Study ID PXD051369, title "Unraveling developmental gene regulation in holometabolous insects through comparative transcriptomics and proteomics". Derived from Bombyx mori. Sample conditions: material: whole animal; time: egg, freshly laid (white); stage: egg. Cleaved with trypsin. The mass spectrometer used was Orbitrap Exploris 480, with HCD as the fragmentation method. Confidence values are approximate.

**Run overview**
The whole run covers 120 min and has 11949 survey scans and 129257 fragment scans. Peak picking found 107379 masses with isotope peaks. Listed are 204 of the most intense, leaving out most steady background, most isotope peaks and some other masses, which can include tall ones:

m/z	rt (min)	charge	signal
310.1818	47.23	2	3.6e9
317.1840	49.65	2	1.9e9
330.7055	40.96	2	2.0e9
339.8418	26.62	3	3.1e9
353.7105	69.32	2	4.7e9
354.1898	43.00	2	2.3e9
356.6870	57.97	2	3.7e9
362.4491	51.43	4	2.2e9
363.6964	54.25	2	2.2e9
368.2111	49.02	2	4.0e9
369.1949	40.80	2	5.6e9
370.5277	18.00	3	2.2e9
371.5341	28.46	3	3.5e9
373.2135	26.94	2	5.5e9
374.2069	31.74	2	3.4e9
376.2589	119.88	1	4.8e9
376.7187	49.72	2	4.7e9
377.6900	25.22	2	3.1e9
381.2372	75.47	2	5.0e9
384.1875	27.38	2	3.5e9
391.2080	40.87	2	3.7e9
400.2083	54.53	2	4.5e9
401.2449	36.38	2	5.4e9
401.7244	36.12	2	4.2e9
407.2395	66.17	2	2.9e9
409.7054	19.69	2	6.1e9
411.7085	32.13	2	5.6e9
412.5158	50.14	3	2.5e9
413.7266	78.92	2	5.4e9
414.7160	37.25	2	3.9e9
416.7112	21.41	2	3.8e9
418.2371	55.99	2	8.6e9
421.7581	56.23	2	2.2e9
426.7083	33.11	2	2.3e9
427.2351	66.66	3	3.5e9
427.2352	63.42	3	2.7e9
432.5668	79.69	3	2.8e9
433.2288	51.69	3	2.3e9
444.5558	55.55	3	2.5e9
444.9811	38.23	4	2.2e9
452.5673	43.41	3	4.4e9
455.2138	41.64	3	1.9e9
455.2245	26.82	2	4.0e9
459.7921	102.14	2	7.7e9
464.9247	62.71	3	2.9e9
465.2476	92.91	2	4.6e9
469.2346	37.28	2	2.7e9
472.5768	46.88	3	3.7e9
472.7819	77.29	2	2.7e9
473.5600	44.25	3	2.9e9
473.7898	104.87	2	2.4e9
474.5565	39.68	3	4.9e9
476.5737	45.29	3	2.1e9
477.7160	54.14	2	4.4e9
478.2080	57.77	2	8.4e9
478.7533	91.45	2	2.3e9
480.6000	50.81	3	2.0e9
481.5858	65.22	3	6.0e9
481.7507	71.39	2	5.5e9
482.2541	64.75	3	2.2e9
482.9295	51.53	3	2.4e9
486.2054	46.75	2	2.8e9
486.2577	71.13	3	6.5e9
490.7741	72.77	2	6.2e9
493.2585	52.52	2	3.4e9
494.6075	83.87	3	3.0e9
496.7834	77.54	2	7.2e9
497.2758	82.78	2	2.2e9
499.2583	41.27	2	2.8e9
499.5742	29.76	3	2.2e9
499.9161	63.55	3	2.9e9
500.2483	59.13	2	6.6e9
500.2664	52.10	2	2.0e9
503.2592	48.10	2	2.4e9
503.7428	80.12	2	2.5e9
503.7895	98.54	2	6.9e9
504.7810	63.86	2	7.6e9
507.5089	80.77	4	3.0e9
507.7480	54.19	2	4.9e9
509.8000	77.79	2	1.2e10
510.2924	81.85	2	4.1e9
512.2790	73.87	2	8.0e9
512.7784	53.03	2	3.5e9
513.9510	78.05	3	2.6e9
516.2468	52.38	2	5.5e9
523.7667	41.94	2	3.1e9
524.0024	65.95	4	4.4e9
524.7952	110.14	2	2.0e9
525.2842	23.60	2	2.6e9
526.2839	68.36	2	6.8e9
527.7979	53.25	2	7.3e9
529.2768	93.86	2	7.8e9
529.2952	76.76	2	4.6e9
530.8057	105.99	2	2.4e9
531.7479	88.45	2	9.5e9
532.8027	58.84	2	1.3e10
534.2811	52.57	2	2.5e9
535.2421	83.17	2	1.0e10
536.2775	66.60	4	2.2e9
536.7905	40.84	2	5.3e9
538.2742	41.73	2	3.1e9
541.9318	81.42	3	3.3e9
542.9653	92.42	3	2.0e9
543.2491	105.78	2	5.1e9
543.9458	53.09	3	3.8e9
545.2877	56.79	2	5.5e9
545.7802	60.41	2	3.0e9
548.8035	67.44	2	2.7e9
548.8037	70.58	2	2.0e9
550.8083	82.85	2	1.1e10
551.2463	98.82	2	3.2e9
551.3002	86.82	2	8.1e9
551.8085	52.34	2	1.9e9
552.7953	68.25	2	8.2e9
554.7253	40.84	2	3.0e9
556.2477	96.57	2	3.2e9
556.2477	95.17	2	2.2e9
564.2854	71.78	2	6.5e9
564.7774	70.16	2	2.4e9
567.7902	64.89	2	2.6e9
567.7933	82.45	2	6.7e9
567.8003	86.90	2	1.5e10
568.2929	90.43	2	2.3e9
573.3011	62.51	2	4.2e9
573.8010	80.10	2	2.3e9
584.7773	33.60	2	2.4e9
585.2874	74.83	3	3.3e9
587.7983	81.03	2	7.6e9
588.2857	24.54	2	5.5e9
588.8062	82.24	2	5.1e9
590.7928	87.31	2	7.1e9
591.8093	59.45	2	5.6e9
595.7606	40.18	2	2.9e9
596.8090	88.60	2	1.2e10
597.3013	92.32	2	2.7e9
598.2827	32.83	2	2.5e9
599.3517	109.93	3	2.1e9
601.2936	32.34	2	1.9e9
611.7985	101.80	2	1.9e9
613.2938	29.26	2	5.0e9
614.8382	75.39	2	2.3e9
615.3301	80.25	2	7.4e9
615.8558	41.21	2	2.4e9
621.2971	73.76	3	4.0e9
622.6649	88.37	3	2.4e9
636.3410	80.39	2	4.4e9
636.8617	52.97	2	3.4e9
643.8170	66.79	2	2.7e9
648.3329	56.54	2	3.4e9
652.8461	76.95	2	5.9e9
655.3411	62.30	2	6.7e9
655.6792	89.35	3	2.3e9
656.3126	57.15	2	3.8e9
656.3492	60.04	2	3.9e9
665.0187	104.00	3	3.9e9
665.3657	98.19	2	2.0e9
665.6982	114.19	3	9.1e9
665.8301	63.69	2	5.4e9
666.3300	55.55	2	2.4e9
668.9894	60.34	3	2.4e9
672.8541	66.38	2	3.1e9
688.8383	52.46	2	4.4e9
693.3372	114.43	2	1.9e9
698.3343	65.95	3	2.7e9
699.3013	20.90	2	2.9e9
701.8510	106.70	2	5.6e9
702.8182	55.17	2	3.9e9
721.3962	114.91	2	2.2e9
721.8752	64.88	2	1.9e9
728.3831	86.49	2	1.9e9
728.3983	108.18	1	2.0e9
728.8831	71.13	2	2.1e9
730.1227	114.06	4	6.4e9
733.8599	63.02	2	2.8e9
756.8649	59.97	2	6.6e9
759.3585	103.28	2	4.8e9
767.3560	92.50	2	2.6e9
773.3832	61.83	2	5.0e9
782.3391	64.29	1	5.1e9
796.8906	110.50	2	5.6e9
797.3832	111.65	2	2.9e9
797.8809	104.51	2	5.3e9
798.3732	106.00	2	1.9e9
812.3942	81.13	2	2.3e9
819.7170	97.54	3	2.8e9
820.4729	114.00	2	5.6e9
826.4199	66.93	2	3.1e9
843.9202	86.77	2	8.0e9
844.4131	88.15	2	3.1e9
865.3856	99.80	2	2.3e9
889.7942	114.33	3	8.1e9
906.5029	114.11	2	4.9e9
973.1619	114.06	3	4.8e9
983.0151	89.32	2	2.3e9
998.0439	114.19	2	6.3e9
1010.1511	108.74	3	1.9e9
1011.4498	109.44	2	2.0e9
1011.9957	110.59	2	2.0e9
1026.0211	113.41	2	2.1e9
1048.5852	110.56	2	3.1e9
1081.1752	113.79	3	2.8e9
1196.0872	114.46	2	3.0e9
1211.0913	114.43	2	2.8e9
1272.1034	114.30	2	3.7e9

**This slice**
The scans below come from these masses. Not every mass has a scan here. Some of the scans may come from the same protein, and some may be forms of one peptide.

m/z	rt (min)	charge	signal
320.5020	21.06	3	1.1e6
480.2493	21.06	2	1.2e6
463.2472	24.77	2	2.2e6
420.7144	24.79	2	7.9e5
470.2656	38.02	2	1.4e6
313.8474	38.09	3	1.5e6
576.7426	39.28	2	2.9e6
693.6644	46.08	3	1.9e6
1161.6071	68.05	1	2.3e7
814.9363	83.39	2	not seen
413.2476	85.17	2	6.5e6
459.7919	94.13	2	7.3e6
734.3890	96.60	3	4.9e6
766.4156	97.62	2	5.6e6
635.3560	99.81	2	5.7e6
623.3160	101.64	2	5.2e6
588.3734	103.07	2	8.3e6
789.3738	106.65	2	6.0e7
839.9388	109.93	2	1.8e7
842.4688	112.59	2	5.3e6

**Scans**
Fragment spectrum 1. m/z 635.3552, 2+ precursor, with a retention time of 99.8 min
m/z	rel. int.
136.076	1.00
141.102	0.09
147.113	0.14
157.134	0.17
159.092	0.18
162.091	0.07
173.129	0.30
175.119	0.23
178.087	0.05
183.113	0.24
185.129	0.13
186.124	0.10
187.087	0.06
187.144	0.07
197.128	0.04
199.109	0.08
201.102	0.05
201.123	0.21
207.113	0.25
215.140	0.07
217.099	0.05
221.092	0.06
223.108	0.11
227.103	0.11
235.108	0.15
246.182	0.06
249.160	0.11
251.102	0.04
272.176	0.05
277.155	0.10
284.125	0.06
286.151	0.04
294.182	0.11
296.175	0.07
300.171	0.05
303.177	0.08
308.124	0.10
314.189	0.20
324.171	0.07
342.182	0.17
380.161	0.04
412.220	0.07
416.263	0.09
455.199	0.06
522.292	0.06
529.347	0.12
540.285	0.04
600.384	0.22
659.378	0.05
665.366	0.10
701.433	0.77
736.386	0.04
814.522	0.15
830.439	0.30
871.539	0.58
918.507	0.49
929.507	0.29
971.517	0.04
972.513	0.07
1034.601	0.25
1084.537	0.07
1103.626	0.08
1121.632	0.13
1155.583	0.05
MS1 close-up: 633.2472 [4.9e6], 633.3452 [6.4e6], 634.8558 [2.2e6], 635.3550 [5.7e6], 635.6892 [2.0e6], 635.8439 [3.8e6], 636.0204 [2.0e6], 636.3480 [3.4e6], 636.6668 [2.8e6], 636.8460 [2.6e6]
Labelled peaks: y1 at 175.119, y2 at 303.177, y3 at 416.263, y4 at 529.347, y5 at 600.384, y6 at 701.433, y7 at 814.522, y8 at 871.539, y9 at 1034.601, y10 at 1121.632, b2 at 235.108, b4 at 455.199, y2-NH3 at 286.151, y10-H2O at 1103.626, b2-H2O at 217.099, b3-H2O at 380.161, a2 at 207.113, int(AL-CO) at 157.134, int(AL) at 185.129, int(IT-CO) at 187.144, int(IT-H2O) at 197.128, int(IT) at 215.140, int(YG) at 221.092, int(SY-CO) at 223.108, int(SY) at 251.102, int(SYG) at 308.124, immonium Y at 136.076
Peptide call: FSYGITALIQR picked at isotope +1, almost certain

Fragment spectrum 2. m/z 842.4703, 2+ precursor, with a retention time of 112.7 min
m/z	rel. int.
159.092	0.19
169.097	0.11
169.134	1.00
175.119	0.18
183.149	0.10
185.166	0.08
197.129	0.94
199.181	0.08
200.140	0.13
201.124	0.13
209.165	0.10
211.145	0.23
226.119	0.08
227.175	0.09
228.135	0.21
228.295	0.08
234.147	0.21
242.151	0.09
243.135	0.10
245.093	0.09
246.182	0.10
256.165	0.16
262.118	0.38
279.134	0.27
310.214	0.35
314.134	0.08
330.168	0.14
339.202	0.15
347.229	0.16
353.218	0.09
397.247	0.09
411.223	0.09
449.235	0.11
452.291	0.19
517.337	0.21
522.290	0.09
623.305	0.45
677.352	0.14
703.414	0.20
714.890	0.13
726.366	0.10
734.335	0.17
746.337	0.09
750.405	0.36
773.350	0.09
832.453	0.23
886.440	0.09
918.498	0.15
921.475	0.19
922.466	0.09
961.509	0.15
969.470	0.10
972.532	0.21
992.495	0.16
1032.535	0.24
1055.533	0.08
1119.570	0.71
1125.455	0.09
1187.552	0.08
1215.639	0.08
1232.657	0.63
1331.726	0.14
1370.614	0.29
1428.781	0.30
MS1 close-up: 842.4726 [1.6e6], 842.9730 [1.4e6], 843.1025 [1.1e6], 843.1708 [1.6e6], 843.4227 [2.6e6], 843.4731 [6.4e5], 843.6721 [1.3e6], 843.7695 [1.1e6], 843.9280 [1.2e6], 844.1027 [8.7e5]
Labelled peaks: y2 at 234.147, y3 at 347.229, y5 at 517.337, y6 at 703.414, y7 at 832.453, y8 at 961.509, y9 at 1032.535, y10 at 1119.570, y11 at 1232.657, y12 at 1331.726, y13 at 1428.781, y13²⁺ at 714.890, b3 at 256.165, b4 at 353.218, b5 at 452.291, y11-NH3 at 1215.639, int(LPV) at 310.214, int(PVLS) at 397.247, immonium W at 159.092
Peptide call: AALPVLSAEEWGLLSK, almost certain

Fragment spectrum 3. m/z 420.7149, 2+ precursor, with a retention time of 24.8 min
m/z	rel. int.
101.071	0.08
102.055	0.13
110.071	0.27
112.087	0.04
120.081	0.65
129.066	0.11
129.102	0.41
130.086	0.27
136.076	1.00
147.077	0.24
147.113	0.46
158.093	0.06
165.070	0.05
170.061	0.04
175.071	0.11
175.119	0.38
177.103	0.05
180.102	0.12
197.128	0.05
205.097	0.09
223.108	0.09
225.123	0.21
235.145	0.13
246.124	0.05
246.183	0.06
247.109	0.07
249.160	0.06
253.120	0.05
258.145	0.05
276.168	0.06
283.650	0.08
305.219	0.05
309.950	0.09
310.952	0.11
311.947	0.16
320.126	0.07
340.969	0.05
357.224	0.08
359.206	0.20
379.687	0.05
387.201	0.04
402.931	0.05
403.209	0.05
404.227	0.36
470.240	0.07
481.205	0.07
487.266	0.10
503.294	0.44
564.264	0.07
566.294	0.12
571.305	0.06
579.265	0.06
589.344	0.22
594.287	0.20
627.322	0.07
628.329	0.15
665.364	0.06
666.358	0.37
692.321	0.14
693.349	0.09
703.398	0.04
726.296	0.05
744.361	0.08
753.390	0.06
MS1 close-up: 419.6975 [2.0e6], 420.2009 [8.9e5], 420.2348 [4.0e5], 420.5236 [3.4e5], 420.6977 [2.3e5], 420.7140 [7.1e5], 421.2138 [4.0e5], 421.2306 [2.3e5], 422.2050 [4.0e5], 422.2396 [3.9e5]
Labelled peaks: y1 at 175.119, y2 at 276.168, y3 at 404.227, y4 at 503.294, y5 at 666.358, y6 at 753.390, b2 at 175.071, y1-NH3 at 158.093, y3-NH3 at 387.201, b3-H2O at 320.126, a2 at 147.077, immonium Q at 101.071, immonium R-NH3 at 112.087, immonium Y at 136.076
Peptide call: SSYVQTR, almost certain

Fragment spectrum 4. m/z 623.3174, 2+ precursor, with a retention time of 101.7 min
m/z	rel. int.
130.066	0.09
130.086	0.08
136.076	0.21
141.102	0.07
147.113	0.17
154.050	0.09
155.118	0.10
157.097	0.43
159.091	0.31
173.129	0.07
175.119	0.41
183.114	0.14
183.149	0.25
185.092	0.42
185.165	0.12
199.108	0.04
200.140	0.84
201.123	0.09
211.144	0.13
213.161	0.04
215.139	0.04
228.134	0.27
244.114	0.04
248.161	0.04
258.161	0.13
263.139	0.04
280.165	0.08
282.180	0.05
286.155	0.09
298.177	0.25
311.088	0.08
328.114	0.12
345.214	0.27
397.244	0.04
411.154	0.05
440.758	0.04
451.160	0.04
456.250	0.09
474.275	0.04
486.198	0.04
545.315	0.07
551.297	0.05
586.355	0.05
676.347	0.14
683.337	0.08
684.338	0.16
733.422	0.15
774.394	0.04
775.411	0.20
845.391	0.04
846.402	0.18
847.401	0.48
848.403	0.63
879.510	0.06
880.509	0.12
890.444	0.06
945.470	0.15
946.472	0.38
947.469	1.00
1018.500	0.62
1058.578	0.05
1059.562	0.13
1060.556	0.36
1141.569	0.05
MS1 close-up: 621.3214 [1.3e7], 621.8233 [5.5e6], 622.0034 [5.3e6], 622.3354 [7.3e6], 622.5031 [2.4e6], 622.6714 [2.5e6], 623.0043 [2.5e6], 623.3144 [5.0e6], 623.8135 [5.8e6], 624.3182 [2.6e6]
Labelled peaks: y1 at 175.119, y4 at 474.275, y6 at 676.347, y7 at 775.411, y8 at 890.444, y9 at 947.469, y10 at 1018.500, b2 at 228.134, a2 at 200.140
Peptide call: NIAGDVMAALDR, almost certain

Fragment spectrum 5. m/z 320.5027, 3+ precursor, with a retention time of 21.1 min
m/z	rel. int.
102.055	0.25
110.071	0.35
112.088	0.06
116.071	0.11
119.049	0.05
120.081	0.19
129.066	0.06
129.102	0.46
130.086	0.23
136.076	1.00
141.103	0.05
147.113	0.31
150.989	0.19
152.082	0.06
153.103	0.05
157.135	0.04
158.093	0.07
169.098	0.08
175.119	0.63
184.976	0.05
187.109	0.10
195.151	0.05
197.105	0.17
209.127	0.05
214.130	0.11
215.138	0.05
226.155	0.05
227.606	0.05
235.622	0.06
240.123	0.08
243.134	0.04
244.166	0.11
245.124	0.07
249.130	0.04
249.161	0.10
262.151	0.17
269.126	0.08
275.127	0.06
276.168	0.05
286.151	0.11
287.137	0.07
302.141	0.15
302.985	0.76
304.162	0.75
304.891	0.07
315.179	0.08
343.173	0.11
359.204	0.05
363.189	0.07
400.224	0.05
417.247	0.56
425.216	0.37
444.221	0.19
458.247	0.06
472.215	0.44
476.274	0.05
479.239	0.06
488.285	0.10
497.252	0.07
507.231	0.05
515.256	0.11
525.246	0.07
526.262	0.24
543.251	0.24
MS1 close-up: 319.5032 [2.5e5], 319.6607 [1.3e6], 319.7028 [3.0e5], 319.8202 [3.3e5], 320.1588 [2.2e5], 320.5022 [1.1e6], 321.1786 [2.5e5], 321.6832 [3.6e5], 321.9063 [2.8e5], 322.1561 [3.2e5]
Labelled peaks: y1 at 175.119, y2 at 304.162, y3 at 417.247, y3²⁺ at 209.127, y4 at 488.285, b2 at 214.130, b3 at 343.173, b4 at 472.215, b5 at 543.251, y1-NH3 at 158.093, y2-H2O at 286.151, y2-NH3 at 287.137, b2-NH3 at 197.105, b4-H2O²⁺ at 227.606, b5-H2O at 525.246, a3 at 315.179, a4 at 444.221, a5 at 515.256, immonium E at 102.055, immonium R-NH3 at 112.088
Peptide call: GREEALER, almost certain

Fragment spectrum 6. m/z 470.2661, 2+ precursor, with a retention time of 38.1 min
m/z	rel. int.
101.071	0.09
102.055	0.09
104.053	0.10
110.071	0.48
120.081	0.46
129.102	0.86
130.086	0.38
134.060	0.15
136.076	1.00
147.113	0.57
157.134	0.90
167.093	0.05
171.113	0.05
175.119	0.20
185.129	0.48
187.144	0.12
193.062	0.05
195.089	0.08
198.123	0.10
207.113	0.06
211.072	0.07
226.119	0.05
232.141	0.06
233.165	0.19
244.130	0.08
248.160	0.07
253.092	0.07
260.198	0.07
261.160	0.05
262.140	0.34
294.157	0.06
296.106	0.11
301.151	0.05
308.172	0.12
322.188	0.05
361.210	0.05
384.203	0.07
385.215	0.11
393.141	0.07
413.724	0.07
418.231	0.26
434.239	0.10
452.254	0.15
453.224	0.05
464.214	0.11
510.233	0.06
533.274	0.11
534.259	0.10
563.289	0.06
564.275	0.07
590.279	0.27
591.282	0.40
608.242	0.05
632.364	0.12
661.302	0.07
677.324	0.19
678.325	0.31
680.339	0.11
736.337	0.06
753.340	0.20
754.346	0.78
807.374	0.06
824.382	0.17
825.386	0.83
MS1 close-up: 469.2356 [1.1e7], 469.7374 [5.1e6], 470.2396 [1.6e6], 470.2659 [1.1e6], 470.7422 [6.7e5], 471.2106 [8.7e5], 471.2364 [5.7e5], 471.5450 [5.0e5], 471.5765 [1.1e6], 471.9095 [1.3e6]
Labelled peaks: y1 at 147.113, y2 at 260.198, y6 at 632.364, y7²⁺ at 385.215, y8²⁺ at 413.724, b2 at 171.113, b3 at 308.172, b7 at 680.339, y1-H2O at 129.102, y1-NH3 at 130.086, immonium H at 110.071
Peptide call: LGHVSDALK, almost certain
Likely interfering peptide: IAYGDGVDK/2 at m/z 469.23, with b2 at 185.129, y2 at 262.140, y3 at 361.210, y4 at 418.231, y6 at 590.279, y7 at 753.340, y8 at 824.382

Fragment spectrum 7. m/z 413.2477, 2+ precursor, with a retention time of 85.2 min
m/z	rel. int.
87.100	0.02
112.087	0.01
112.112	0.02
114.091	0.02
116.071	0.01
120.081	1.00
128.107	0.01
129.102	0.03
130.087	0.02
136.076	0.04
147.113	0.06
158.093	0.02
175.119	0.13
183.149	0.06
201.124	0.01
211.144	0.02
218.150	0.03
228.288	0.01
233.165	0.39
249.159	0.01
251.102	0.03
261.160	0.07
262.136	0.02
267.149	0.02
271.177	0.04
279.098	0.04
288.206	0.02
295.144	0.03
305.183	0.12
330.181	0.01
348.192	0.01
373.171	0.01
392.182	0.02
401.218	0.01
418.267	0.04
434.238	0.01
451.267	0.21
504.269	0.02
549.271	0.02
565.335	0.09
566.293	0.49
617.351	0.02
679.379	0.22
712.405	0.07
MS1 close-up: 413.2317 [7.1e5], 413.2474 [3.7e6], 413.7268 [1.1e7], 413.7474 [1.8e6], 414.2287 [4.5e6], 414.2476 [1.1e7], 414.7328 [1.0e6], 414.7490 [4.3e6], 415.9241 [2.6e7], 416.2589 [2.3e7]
Labelled peaks: y1 at 147.113, y2 at 218.150, y3 at 305.183, y4 at 418.267, y5 at 565.335, y6 at 712.405, b2 at 261.160, b6 at 679.379, y1-H2O at 129.102, y1-NH3 at 130.087, y2-NH3 at 201.124, y6-NH3²⁺ at 348.192, a2 at 233.165, int(FF-CO) at 267.149, int(FF) at 295.144, immonium F at 120.081
Peptide call: IFFISAK, almost certain

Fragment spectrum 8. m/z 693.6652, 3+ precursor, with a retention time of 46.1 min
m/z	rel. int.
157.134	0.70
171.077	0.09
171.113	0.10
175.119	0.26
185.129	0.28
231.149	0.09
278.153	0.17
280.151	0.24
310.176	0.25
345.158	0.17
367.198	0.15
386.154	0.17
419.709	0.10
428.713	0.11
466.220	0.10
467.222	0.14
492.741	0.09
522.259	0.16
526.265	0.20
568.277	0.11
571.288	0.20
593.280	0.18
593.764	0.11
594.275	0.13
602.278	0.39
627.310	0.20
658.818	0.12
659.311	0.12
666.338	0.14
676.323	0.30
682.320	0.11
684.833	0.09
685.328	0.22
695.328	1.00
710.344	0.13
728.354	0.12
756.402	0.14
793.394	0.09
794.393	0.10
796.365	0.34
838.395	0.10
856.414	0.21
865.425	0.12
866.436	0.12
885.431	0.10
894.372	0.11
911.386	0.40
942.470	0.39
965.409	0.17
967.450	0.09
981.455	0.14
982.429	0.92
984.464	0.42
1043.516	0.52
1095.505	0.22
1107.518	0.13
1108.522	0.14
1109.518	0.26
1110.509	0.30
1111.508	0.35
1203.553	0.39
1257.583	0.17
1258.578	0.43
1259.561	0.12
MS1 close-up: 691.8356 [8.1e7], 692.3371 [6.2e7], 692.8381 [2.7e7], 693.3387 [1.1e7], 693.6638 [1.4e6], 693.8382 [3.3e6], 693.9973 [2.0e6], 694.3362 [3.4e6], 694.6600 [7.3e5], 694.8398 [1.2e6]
Labelled peaks: y1 at 175.119, y3 at 467.222, y4 at 568.277, y5 at 682.320, y6 at 796.365, y7 at 911.386, y8 at 982.429, y9 at 1095.505, y11²⁺ at 676.323, b5 at 526.265, b6 at 627.310, b7 at 728.354, b8 at 856.414, b8²⁺ at 428.713, b9 at 984.464, b9²⁺ at 492.741, y7-NH3 at 894.372, y8-NH3 at 965.409, b2-H2O at 171.077, b7-H2O at 710.344, b8-H2O at 838.395, b8-H2O²⁺ at 419.709, b9-NH3 at 967.450
Peptide call: STSHLTTQQIADNNTYER, almost certain

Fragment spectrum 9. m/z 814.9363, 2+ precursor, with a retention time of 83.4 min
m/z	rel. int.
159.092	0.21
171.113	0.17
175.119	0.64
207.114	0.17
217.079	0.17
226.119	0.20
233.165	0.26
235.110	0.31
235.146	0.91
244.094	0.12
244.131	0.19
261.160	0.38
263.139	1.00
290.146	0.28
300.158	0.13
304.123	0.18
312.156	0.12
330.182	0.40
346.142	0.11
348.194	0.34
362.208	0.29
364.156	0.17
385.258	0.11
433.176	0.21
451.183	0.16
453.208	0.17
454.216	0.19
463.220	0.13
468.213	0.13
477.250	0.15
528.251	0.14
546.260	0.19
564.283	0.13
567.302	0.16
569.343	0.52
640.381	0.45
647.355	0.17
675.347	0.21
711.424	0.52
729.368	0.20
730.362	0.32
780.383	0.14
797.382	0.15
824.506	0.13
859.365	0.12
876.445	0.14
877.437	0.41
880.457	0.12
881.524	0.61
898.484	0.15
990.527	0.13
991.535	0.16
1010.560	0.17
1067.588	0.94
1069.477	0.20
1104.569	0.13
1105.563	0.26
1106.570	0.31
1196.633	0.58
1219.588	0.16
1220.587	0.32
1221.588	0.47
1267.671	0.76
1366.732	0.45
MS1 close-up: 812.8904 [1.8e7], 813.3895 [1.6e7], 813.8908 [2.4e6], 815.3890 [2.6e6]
Labelled peaks: y1 at 175.119, y3 at 385.258, y5 at 569.343, y6 at 640.381, y7 at 711.424, y8 at 824.506, y9 at 881.524, y10 at 1010.560, y11 at 1067.588, y12 at 1196.633, y13 at 1267.671, y14 at 1366.732, b2 at 263.139, b3 at 362.208, a2 at 235.146, int(VA) at 171.113, int(GEG) at 244.094, int(VAE) at 300.158
Peptide call: YVVAEGEGLAAPSPLR, almost certain

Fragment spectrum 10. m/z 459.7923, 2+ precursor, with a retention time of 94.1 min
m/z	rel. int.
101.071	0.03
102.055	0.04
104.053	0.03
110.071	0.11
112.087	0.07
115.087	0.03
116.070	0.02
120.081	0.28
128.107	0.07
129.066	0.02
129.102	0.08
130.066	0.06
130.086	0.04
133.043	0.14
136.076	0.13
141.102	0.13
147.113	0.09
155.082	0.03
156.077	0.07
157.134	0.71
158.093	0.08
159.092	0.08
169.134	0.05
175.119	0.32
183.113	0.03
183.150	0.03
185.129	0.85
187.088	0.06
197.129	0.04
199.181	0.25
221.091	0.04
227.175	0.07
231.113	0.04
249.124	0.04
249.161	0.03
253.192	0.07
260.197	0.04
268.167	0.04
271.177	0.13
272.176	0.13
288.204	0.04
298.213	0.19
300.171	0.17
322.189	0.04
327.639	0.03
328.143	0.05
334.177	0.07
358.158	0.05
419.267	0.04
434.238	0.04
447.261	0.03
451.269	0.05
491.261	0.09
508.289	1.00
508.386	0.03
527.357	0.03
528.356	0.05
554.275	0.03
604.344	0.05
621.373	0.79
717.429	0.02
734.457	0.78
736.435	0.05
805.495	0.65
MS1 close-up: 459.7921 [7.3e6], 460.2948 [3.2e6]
Labelled peaks: y1 at 175.119, y2 at 288.204, y3 at 451.269, y4 at 508.289, y5 at 621.373, y6 at 734.457, y7 at 805.495, b2 at 185.129, b3 at 298.213, y1-NH3 at 158.093, y2-NH3 at 271.177, y3-NH3 at 434.238, y4-NH3 at 491.261, y5-NH3 at 604.344, y6-NH3 at 717.429, a2 at 157.134, int(LI-CO) at 199.181, int(GY) at 221.091, int(LI) at 227.175, int(IGY) at 334.177, int(LIGY) at 447.261, immonium R-NH3 at 112.087, immonium Y at 136.076
Peptide call: IALIGYLR, almost certain

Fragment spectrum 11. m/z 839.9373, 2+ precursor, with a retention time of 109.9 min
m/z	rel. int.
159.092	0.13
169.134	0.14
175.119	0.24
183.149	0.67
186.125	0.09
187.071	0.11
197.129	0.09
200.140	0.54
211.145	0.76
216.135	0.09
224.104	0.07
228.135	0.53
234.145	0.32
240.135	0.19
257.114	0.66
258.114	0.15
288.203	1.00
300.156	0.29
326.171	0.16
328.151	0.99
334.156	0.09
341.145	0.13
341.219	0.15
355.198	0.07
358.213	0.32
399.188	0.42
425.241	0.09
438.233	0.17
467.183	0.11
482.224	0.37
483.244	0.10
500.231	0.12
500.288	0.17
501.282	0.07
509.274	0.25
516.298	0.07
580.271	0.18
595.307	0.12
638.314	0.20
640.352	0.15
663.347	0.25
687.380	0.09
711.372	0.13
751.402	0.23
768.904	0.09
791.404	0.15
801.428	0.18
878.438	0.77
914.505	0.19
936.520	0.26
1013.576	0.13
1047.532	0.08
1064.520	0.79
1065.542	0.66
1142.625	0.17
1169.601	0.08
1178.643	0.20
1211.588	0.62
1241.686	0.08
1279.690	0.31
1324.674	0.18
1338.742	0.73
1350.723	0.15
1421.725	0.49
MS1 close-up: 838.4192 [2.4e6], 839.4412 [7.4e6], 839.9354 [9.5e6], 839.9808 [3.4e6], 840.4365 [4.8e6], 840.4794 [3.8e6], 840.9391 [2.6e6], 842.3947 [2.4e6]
Labelled peaks: y1 at 175.119, y2 at 288.203, y4 at 500.288, y5 at 663.347, y6 at 791.404, y7 at 878.438, y8 at 1064.520, y9 at 1211.588, y10 at 1324.674, y11 at 1421.725, y11²⁺ at 711.372, b4 at 355.198, b7 at 801.428, b3-H2O at 240.135, int(PDI) at 326.171, int(PLF) at 358.213, immonium W at 159.092
Peptide call: GSIPLFWSQYPDIR, almost certain
Likely interfering peptide: NILPVEVLNSVTGAPR/2 at m/z 839.98, with b2 at 228.135, b3 at 341.219, y5 at 501.282, y7 at 687.380, y9 at 914.505, y10 at 1013.576, y11 at 1142.625, y12 at 1241.686, y13 at 1338.742

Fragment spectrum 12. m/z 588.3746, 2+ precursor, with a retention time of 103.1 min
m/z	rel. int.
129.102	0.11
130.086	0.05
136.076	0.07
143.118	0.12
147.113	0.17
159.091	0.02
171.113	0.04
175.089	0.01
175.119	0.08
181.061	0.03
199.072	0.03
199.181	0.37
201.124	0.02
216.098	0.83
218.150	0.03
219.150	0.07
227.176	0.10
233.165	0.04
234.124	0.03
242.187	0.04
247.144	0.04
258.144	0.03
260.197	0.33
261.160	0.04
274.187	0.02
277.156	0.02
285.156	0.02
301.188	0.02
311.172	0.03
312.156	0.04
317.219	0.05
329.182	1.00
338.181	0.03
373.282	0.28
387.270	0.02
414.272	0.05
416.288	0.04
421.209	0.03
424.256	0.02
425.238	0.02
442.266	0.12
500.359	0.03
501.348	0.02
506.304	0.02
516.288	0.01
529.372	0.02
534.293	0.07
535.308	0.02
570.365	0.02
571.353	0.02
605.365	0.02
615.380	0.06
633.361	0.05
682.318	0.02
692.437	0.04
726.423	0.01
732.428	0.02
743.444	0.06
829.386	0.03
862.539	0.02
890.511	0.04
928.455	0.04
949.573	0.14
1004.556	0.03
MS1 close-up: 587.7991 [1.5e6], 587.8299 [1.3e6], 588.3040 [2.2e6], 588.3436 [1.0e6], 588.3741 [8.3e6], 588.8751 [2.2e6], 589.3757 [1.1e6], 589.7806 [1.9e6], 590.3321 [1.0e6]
Labelled peaks: y1 at 147.113, y2 at 218.150, y3 at 317.219, y4 at 416.288, y5 at 529.372, y6 at 692.437, y8 at 862.539, y9 at 949.573, b2 at 227.176, y1-H2O at 129.102, y1-NH3 at 130.086, y2-NH3 at 201.124, a2 at 199.181, int(ISG) at 258.144, int(SGLY) at 421.209, immonium Y at 136.076
Peptide call: LISGLYLVVAK, almost certain

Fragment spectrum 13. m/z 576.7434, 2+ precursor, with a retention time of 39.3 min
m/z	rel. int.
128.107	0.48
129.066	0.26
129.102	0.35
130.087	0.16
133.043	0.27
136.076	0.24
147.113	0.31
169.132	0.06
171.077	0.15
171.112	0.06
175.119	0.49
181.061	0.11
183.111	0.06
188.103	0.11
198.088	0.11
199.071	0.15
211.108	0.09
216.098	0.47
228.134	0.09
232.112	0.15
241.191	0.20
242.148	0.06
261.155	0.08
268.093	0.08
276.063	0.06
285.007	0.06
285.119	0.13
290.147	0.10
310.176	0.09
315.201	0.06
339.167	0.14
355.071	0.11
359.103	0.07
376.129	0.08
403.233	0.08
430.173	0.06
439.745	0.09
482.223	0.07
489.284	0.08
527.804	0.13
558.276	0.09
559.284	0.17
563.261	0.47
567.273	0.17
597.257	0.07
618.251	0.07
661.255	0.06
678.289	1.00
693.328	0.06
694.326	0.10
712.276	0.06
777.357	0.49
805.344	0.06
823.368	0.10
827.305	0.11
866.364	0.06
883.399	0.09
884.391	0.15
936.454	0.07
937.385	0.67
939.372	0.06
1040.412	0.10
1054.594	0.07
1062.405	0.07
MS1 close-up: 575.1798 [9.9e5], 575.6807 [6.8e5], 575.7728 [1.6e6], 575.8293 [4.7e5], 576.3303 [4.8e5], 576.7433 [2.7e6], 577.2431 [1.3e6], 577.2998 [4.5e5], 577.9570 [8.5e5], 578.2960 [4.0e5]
Labelled peaks: y1 at 175.119, y2 at 290.147, y3 at 403.233, y4 at 563.261, y5 at 678.289, y6 at 777.357, y7 at 937.385, b2 at 216.098, b3 at 376.129, b2-H2O at 198.088, b2-NH3 at 199.071, b3-NH3 at 359.103, a2 at 188.103, int(DC(+57.02)) at 276.063, immonium C(cam) at 133.043
Peptide call: TNC(+57.02)VDC(+57.02)LDR, almost certain

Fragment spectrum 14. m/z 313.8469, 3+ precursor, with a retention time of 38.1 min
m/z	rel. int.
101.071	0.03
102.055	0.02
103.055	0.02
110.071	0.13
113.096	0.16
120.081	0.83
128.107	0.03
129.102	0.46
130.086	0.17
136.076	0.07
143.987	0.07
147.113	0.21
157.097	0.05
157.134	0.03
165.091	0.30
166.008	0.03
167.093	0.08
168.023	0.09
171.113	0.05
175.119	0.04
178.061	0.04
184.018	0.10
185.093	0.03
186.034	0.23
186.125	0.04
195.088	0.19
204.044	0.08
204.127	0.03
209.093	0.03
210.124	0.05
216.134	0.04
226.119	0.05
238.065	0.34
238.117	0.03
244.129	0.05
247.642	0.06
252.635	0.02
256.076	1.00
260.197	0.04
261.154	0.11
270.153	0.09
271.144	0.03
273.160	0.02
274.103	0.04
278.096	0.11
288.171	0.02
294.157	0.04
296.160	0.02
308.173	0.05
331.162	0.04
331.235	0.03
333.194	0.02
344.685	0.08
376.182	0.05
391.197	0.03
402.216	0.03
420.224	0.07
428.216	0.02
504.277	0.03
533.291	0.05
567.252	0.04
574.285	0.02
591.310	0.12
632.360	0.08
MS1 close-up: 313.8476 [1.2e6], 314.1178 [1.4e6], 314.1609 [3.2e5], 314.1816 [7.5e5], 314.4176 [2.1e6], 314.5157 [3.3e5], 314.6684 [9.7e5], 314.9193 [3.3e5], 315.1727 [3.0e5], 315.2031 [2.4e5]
The same neutral mass as scan 6, in a different charge state and at about the same time. The peaks in common include scan 6's b2, b3, y1, y2 and y6.
Labelled peaks: y1 at 147.113, y2 at 260.197, y3 at 331.235, y5 at 533.291, y6 at 632.360, b2 at 171.113, b3 at 308.173, b4²⁺ at 204.127, b5²⁺ at 247.642, y1-H2O at 129.102, y1-NH3 at 130.086, immonium H at 110.071
Peptide call: LGHVSDALK, highly likely
Likely interfering peptide: GKFSFPSKDNK/4 at m/z 314.42, with b2 at 186.125, y2 at 261.154, b3 at 333.194, y3 at 376.182, b4 at 420.224, y4 at 504.277, y5 at 591.310

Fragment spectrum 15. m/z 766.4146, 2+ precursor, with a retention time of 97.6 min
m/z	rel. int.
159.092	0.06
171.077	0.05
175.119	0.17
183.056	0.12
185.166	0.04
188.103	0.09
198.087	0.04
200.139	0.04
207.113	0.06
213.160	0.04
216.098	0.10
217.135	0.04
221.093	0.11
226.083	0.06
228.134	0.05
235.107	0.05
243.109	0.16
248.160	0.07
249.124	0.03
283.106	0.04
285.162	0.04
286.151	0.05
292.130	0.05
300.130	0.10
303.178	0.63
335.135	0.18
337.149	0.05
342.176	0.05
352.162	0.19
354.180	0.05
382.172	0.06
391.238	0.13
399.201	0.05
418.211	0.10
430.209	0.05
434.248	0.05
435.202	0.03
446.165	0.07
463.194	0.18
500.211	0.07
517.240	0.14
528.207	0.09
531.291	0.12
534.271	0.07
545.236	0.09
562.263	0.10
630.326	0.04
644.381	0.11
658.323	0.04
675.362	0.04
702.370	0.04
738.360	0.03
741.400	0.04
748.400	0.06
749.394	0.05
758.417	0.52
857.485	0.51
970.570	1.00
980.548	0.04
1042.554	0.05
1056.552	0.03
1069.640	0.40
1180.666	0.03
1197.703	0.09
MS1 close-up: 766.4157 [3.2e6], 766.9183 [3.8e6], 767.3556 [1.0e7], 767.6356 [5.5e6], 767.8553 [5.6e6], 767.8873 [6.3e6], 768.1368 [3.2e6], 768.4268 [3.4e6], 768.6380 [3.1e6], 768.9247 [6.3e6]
Labelled peaks: y1 at 175.119, y2 at 303.178, y4 at 531.291, y6 at 758.417, y7 at 857.485, y8 at 970.570, y9 at 1069.640, y10 at 1197.703, b2 at 221.093, b3 at 335.135, b4 at 463.194, b5 at 562.263, y2-NH3 at 286.151, y10-NH3 at 1180.666, b4-NH3 at 446.165, b5-NH3 at 545.236, b6-NH3 at 658.323, a4 at 435.202, a5 at 534.271, int(VL-CO) at 185.166, int(QV-CO) at 200.139, int(VL) at 213.160, int(QV) at 228.134, int(NQ) at 243.109, int(GNQ) at 300.130, int(NQV) at 342.176, int(GNQV) at 399.201
Peptide call: YGNQVLVNLIDQR, almost certain

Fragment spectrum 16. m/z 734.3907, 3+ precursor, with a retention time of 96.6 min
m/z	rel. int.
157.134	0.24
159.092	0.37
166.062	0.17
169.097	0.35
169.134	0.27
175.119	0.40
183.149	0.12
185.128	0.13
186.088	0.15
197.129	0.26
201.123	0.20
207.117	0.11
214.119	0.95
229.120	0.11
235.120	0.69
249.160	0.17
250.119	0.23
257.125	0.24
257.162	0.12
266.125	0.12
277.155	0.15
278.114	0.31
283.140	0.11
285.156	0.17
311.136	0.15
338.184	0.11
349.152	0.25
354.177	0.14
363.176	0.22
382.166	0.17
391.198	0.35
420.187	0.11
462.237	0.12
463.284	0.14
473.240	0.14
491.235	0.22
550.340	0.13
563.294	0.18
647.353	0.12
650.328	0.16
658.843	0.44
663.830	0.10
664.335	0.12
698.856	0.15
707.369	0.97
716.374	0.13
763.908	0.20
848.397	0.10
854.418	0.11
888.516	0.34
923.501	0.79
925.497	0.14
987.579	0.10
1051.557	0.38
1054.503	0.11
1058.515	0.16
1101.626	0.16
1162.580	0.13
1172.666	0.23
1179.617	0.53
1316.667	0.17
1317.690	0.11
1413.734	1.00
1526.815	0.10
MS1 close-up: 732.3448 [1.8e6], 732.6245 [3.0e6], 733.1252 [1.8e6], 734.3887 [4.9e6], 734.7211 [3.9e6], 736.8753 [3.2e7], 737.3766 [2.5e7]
Labelled peaks: y1 at 175.119, y2 at 338.184, y4 at 550.340, y7 at 923.501, y8 at 1051.557, y9 at 1179.617, y10 at 1316.667, y10²⁺ at 658.843, y11 at 1413.734, y11²⁺ at 707.369, y12 at 1526.815, y12²⁺ at 763.908, b3 at 214.119, b4 at 285.156, y10-NH3²⁺ at 650.328, y11-NH3²⁺ at 698.856, a4 at 257.162, int(AN) at 186.088, int(EV-CO) at 201.123, int(EV) at 229.120, int(PH) at 235.120, int(YI-CO) at 249.160, int(NY-CO) at 250.119, int(QQ) at 257.125, int(HQ) at 266.125, int(YI) at 277.155, int(NY) at 278.114, int(ANY) at 349.152, int(QQP) at 354.177, int(PHQ) at 363.176, int(NYI) at 391.198, int(AANY) at 420.187, int(ANYI) at 462.237, int(PFEV) at 473.240, int(PHQQ) at 491.235
Peptide call: AAAANYIIPHQQPFEVLYR, almost certain

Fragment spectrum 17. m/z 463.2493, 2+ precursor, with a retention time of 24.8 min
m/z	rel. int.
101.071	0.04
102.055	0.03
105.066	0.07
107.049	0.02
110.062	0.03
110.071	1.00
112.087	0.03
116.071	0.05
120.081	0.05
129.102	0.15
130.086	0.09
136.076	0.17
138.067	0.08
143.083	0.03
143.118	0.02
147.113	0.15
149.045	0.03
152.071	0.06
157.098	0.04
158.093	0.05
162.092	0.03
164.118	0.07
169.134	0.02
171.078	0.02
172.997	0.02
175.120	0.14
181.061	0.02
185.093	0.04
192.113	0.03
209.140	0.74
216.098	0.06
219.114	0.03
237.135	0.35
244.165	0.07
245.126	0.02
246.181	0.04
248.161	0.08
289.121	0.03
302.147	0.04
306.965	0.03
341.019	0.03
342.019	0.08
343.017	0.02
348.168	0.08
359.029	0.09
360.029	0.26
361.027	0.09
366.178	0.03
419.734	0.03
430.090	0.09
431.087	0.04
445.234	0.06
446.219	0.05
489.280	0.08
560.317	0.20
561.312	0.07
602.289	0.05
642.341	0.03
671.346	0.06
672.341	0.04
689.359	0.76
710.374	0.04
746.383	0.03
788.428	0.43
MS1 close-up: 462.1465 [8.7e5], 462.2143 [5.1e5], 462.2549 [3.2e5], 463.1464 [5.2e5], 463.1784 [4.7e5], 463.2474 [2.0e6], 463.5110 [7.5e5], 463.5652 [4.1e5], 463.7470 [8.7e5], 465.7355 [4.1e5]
Labelled peaks: y1 at 175.120, y5 at 489.280, y6 at 560.317, y7 at 689.359, y8 at 788.428, b2 at 237.135, b3 at 366.178, b4²⁺ at 219.114, y1-NH3 at 158.093, y2-NH3 at 245.126, y3-NH3 at 302.147, y7-H2O at 671.346, b3-H2O at 348.168, a2 at 209.140, immonium E at 102.055, immonium H at 110.071, immonium R-NH3 at 112.087
Peptide call: HVEAGLGSR, highly likely

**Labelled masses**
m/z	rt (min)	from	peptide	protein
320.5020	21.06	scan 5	GREEALER	Phosphatidylinositol-3-phosphatase SAC1 (A0A8R2R6M3)
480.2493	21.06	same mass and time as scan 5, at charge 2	GREEALER	Phosphatidylinositol-3-phosphatase SAC1 (A0A8R2R6M3)
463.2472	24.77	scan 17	HVEAGLGSR	Dynamin-type G domain-containing protein (A0A8R2HSM9)
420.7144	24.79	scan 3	SSYVQTR	Phosphatidylinositol-3-phosphatase SAC1 (A0A8R2R6M3)
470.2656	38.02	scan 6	LGHVSDALK	DnaJ-20 (H6VTR0)
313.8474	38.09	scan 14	LGHVSDALK	DnaJ-20 (H6VTR0)
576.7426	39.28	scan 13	TNC(+57.02)VDC(+57.02)LDR	Phosphatidylinositol-3-phosphatase SAC1 (A0A8R2R6M3)
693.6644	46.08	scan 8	STSHLTTQQIADNNTYER	Phosphatidylinositol-3-phosphatase SAC1 (A0A8R2R6M3)
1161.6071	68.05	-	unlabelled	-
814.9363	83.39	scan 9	YVVAEGEGLAAPSPLR	Phosphatidylinositol-3-phosphatase SAC1 (A0A8R2R6M3)
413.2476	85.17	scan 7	IFFISAK	Dynamin-type G domain-containing protein (A0A8R2HSM9)
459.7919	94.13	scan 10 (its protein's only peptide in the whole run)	IALIGYLR	riboflavin kinase (A0A8R1WGX3) (rests on one peptide)
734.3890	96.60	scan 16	AAAANYIIPHQQPFEVLYR	Dynamin-type G domain-containing protein (A0A8R2HSM9)
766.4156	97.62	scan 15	YGNQVLVNLIDQR	Phosphatidylinositol-3-phosphatase SAC1 (A0A8R2R6M3)
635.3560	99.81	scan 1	FSYGITALIQR picked at isotope +1	Dynamin-type G domain-containing protein (A0A8R2HSM9)
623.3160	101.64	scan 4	NIAGDVMAALDR	Dynamin-type G domain-containing protein (A0A8R2HSM9)
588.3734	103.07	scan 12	LISGLYLVVAK	Phosphatidylinositol-3-phosphatase SAC1 (A0A8R2R6M3)
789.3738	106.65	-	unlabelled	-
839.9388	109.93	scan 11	GSIPLFWSQYPDIR	Phosphatidylinositol-3-phosphatase SAC1 (A0A8R2R6M3)
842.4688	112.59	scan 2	AALPVLSAEEWGLLSK	Dynamin-type G domain-containing protein (A0A8R2HSM9)

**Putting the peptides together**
- Scans 1, 2, 4, 7, 16 and 17: 6 peptides of Dynamin-type G domain-containing protein (101737843, A0A8R2HSM9). These scans cover residues 307-313, 372-383, 474-482, 516-534, 552-562 and 598-613 of its 766 residues.
- Scans 3, 5, 8, 9, 11, 12, 13 and 15: 8 peptides of Phosphatidylinositol-3-phosphatase SAC1 (A0A8R2R6M3). These scans cover residues 70-80, 107-124, 254-274, 301-321, 388-396 and 500-515 of its 598 residues.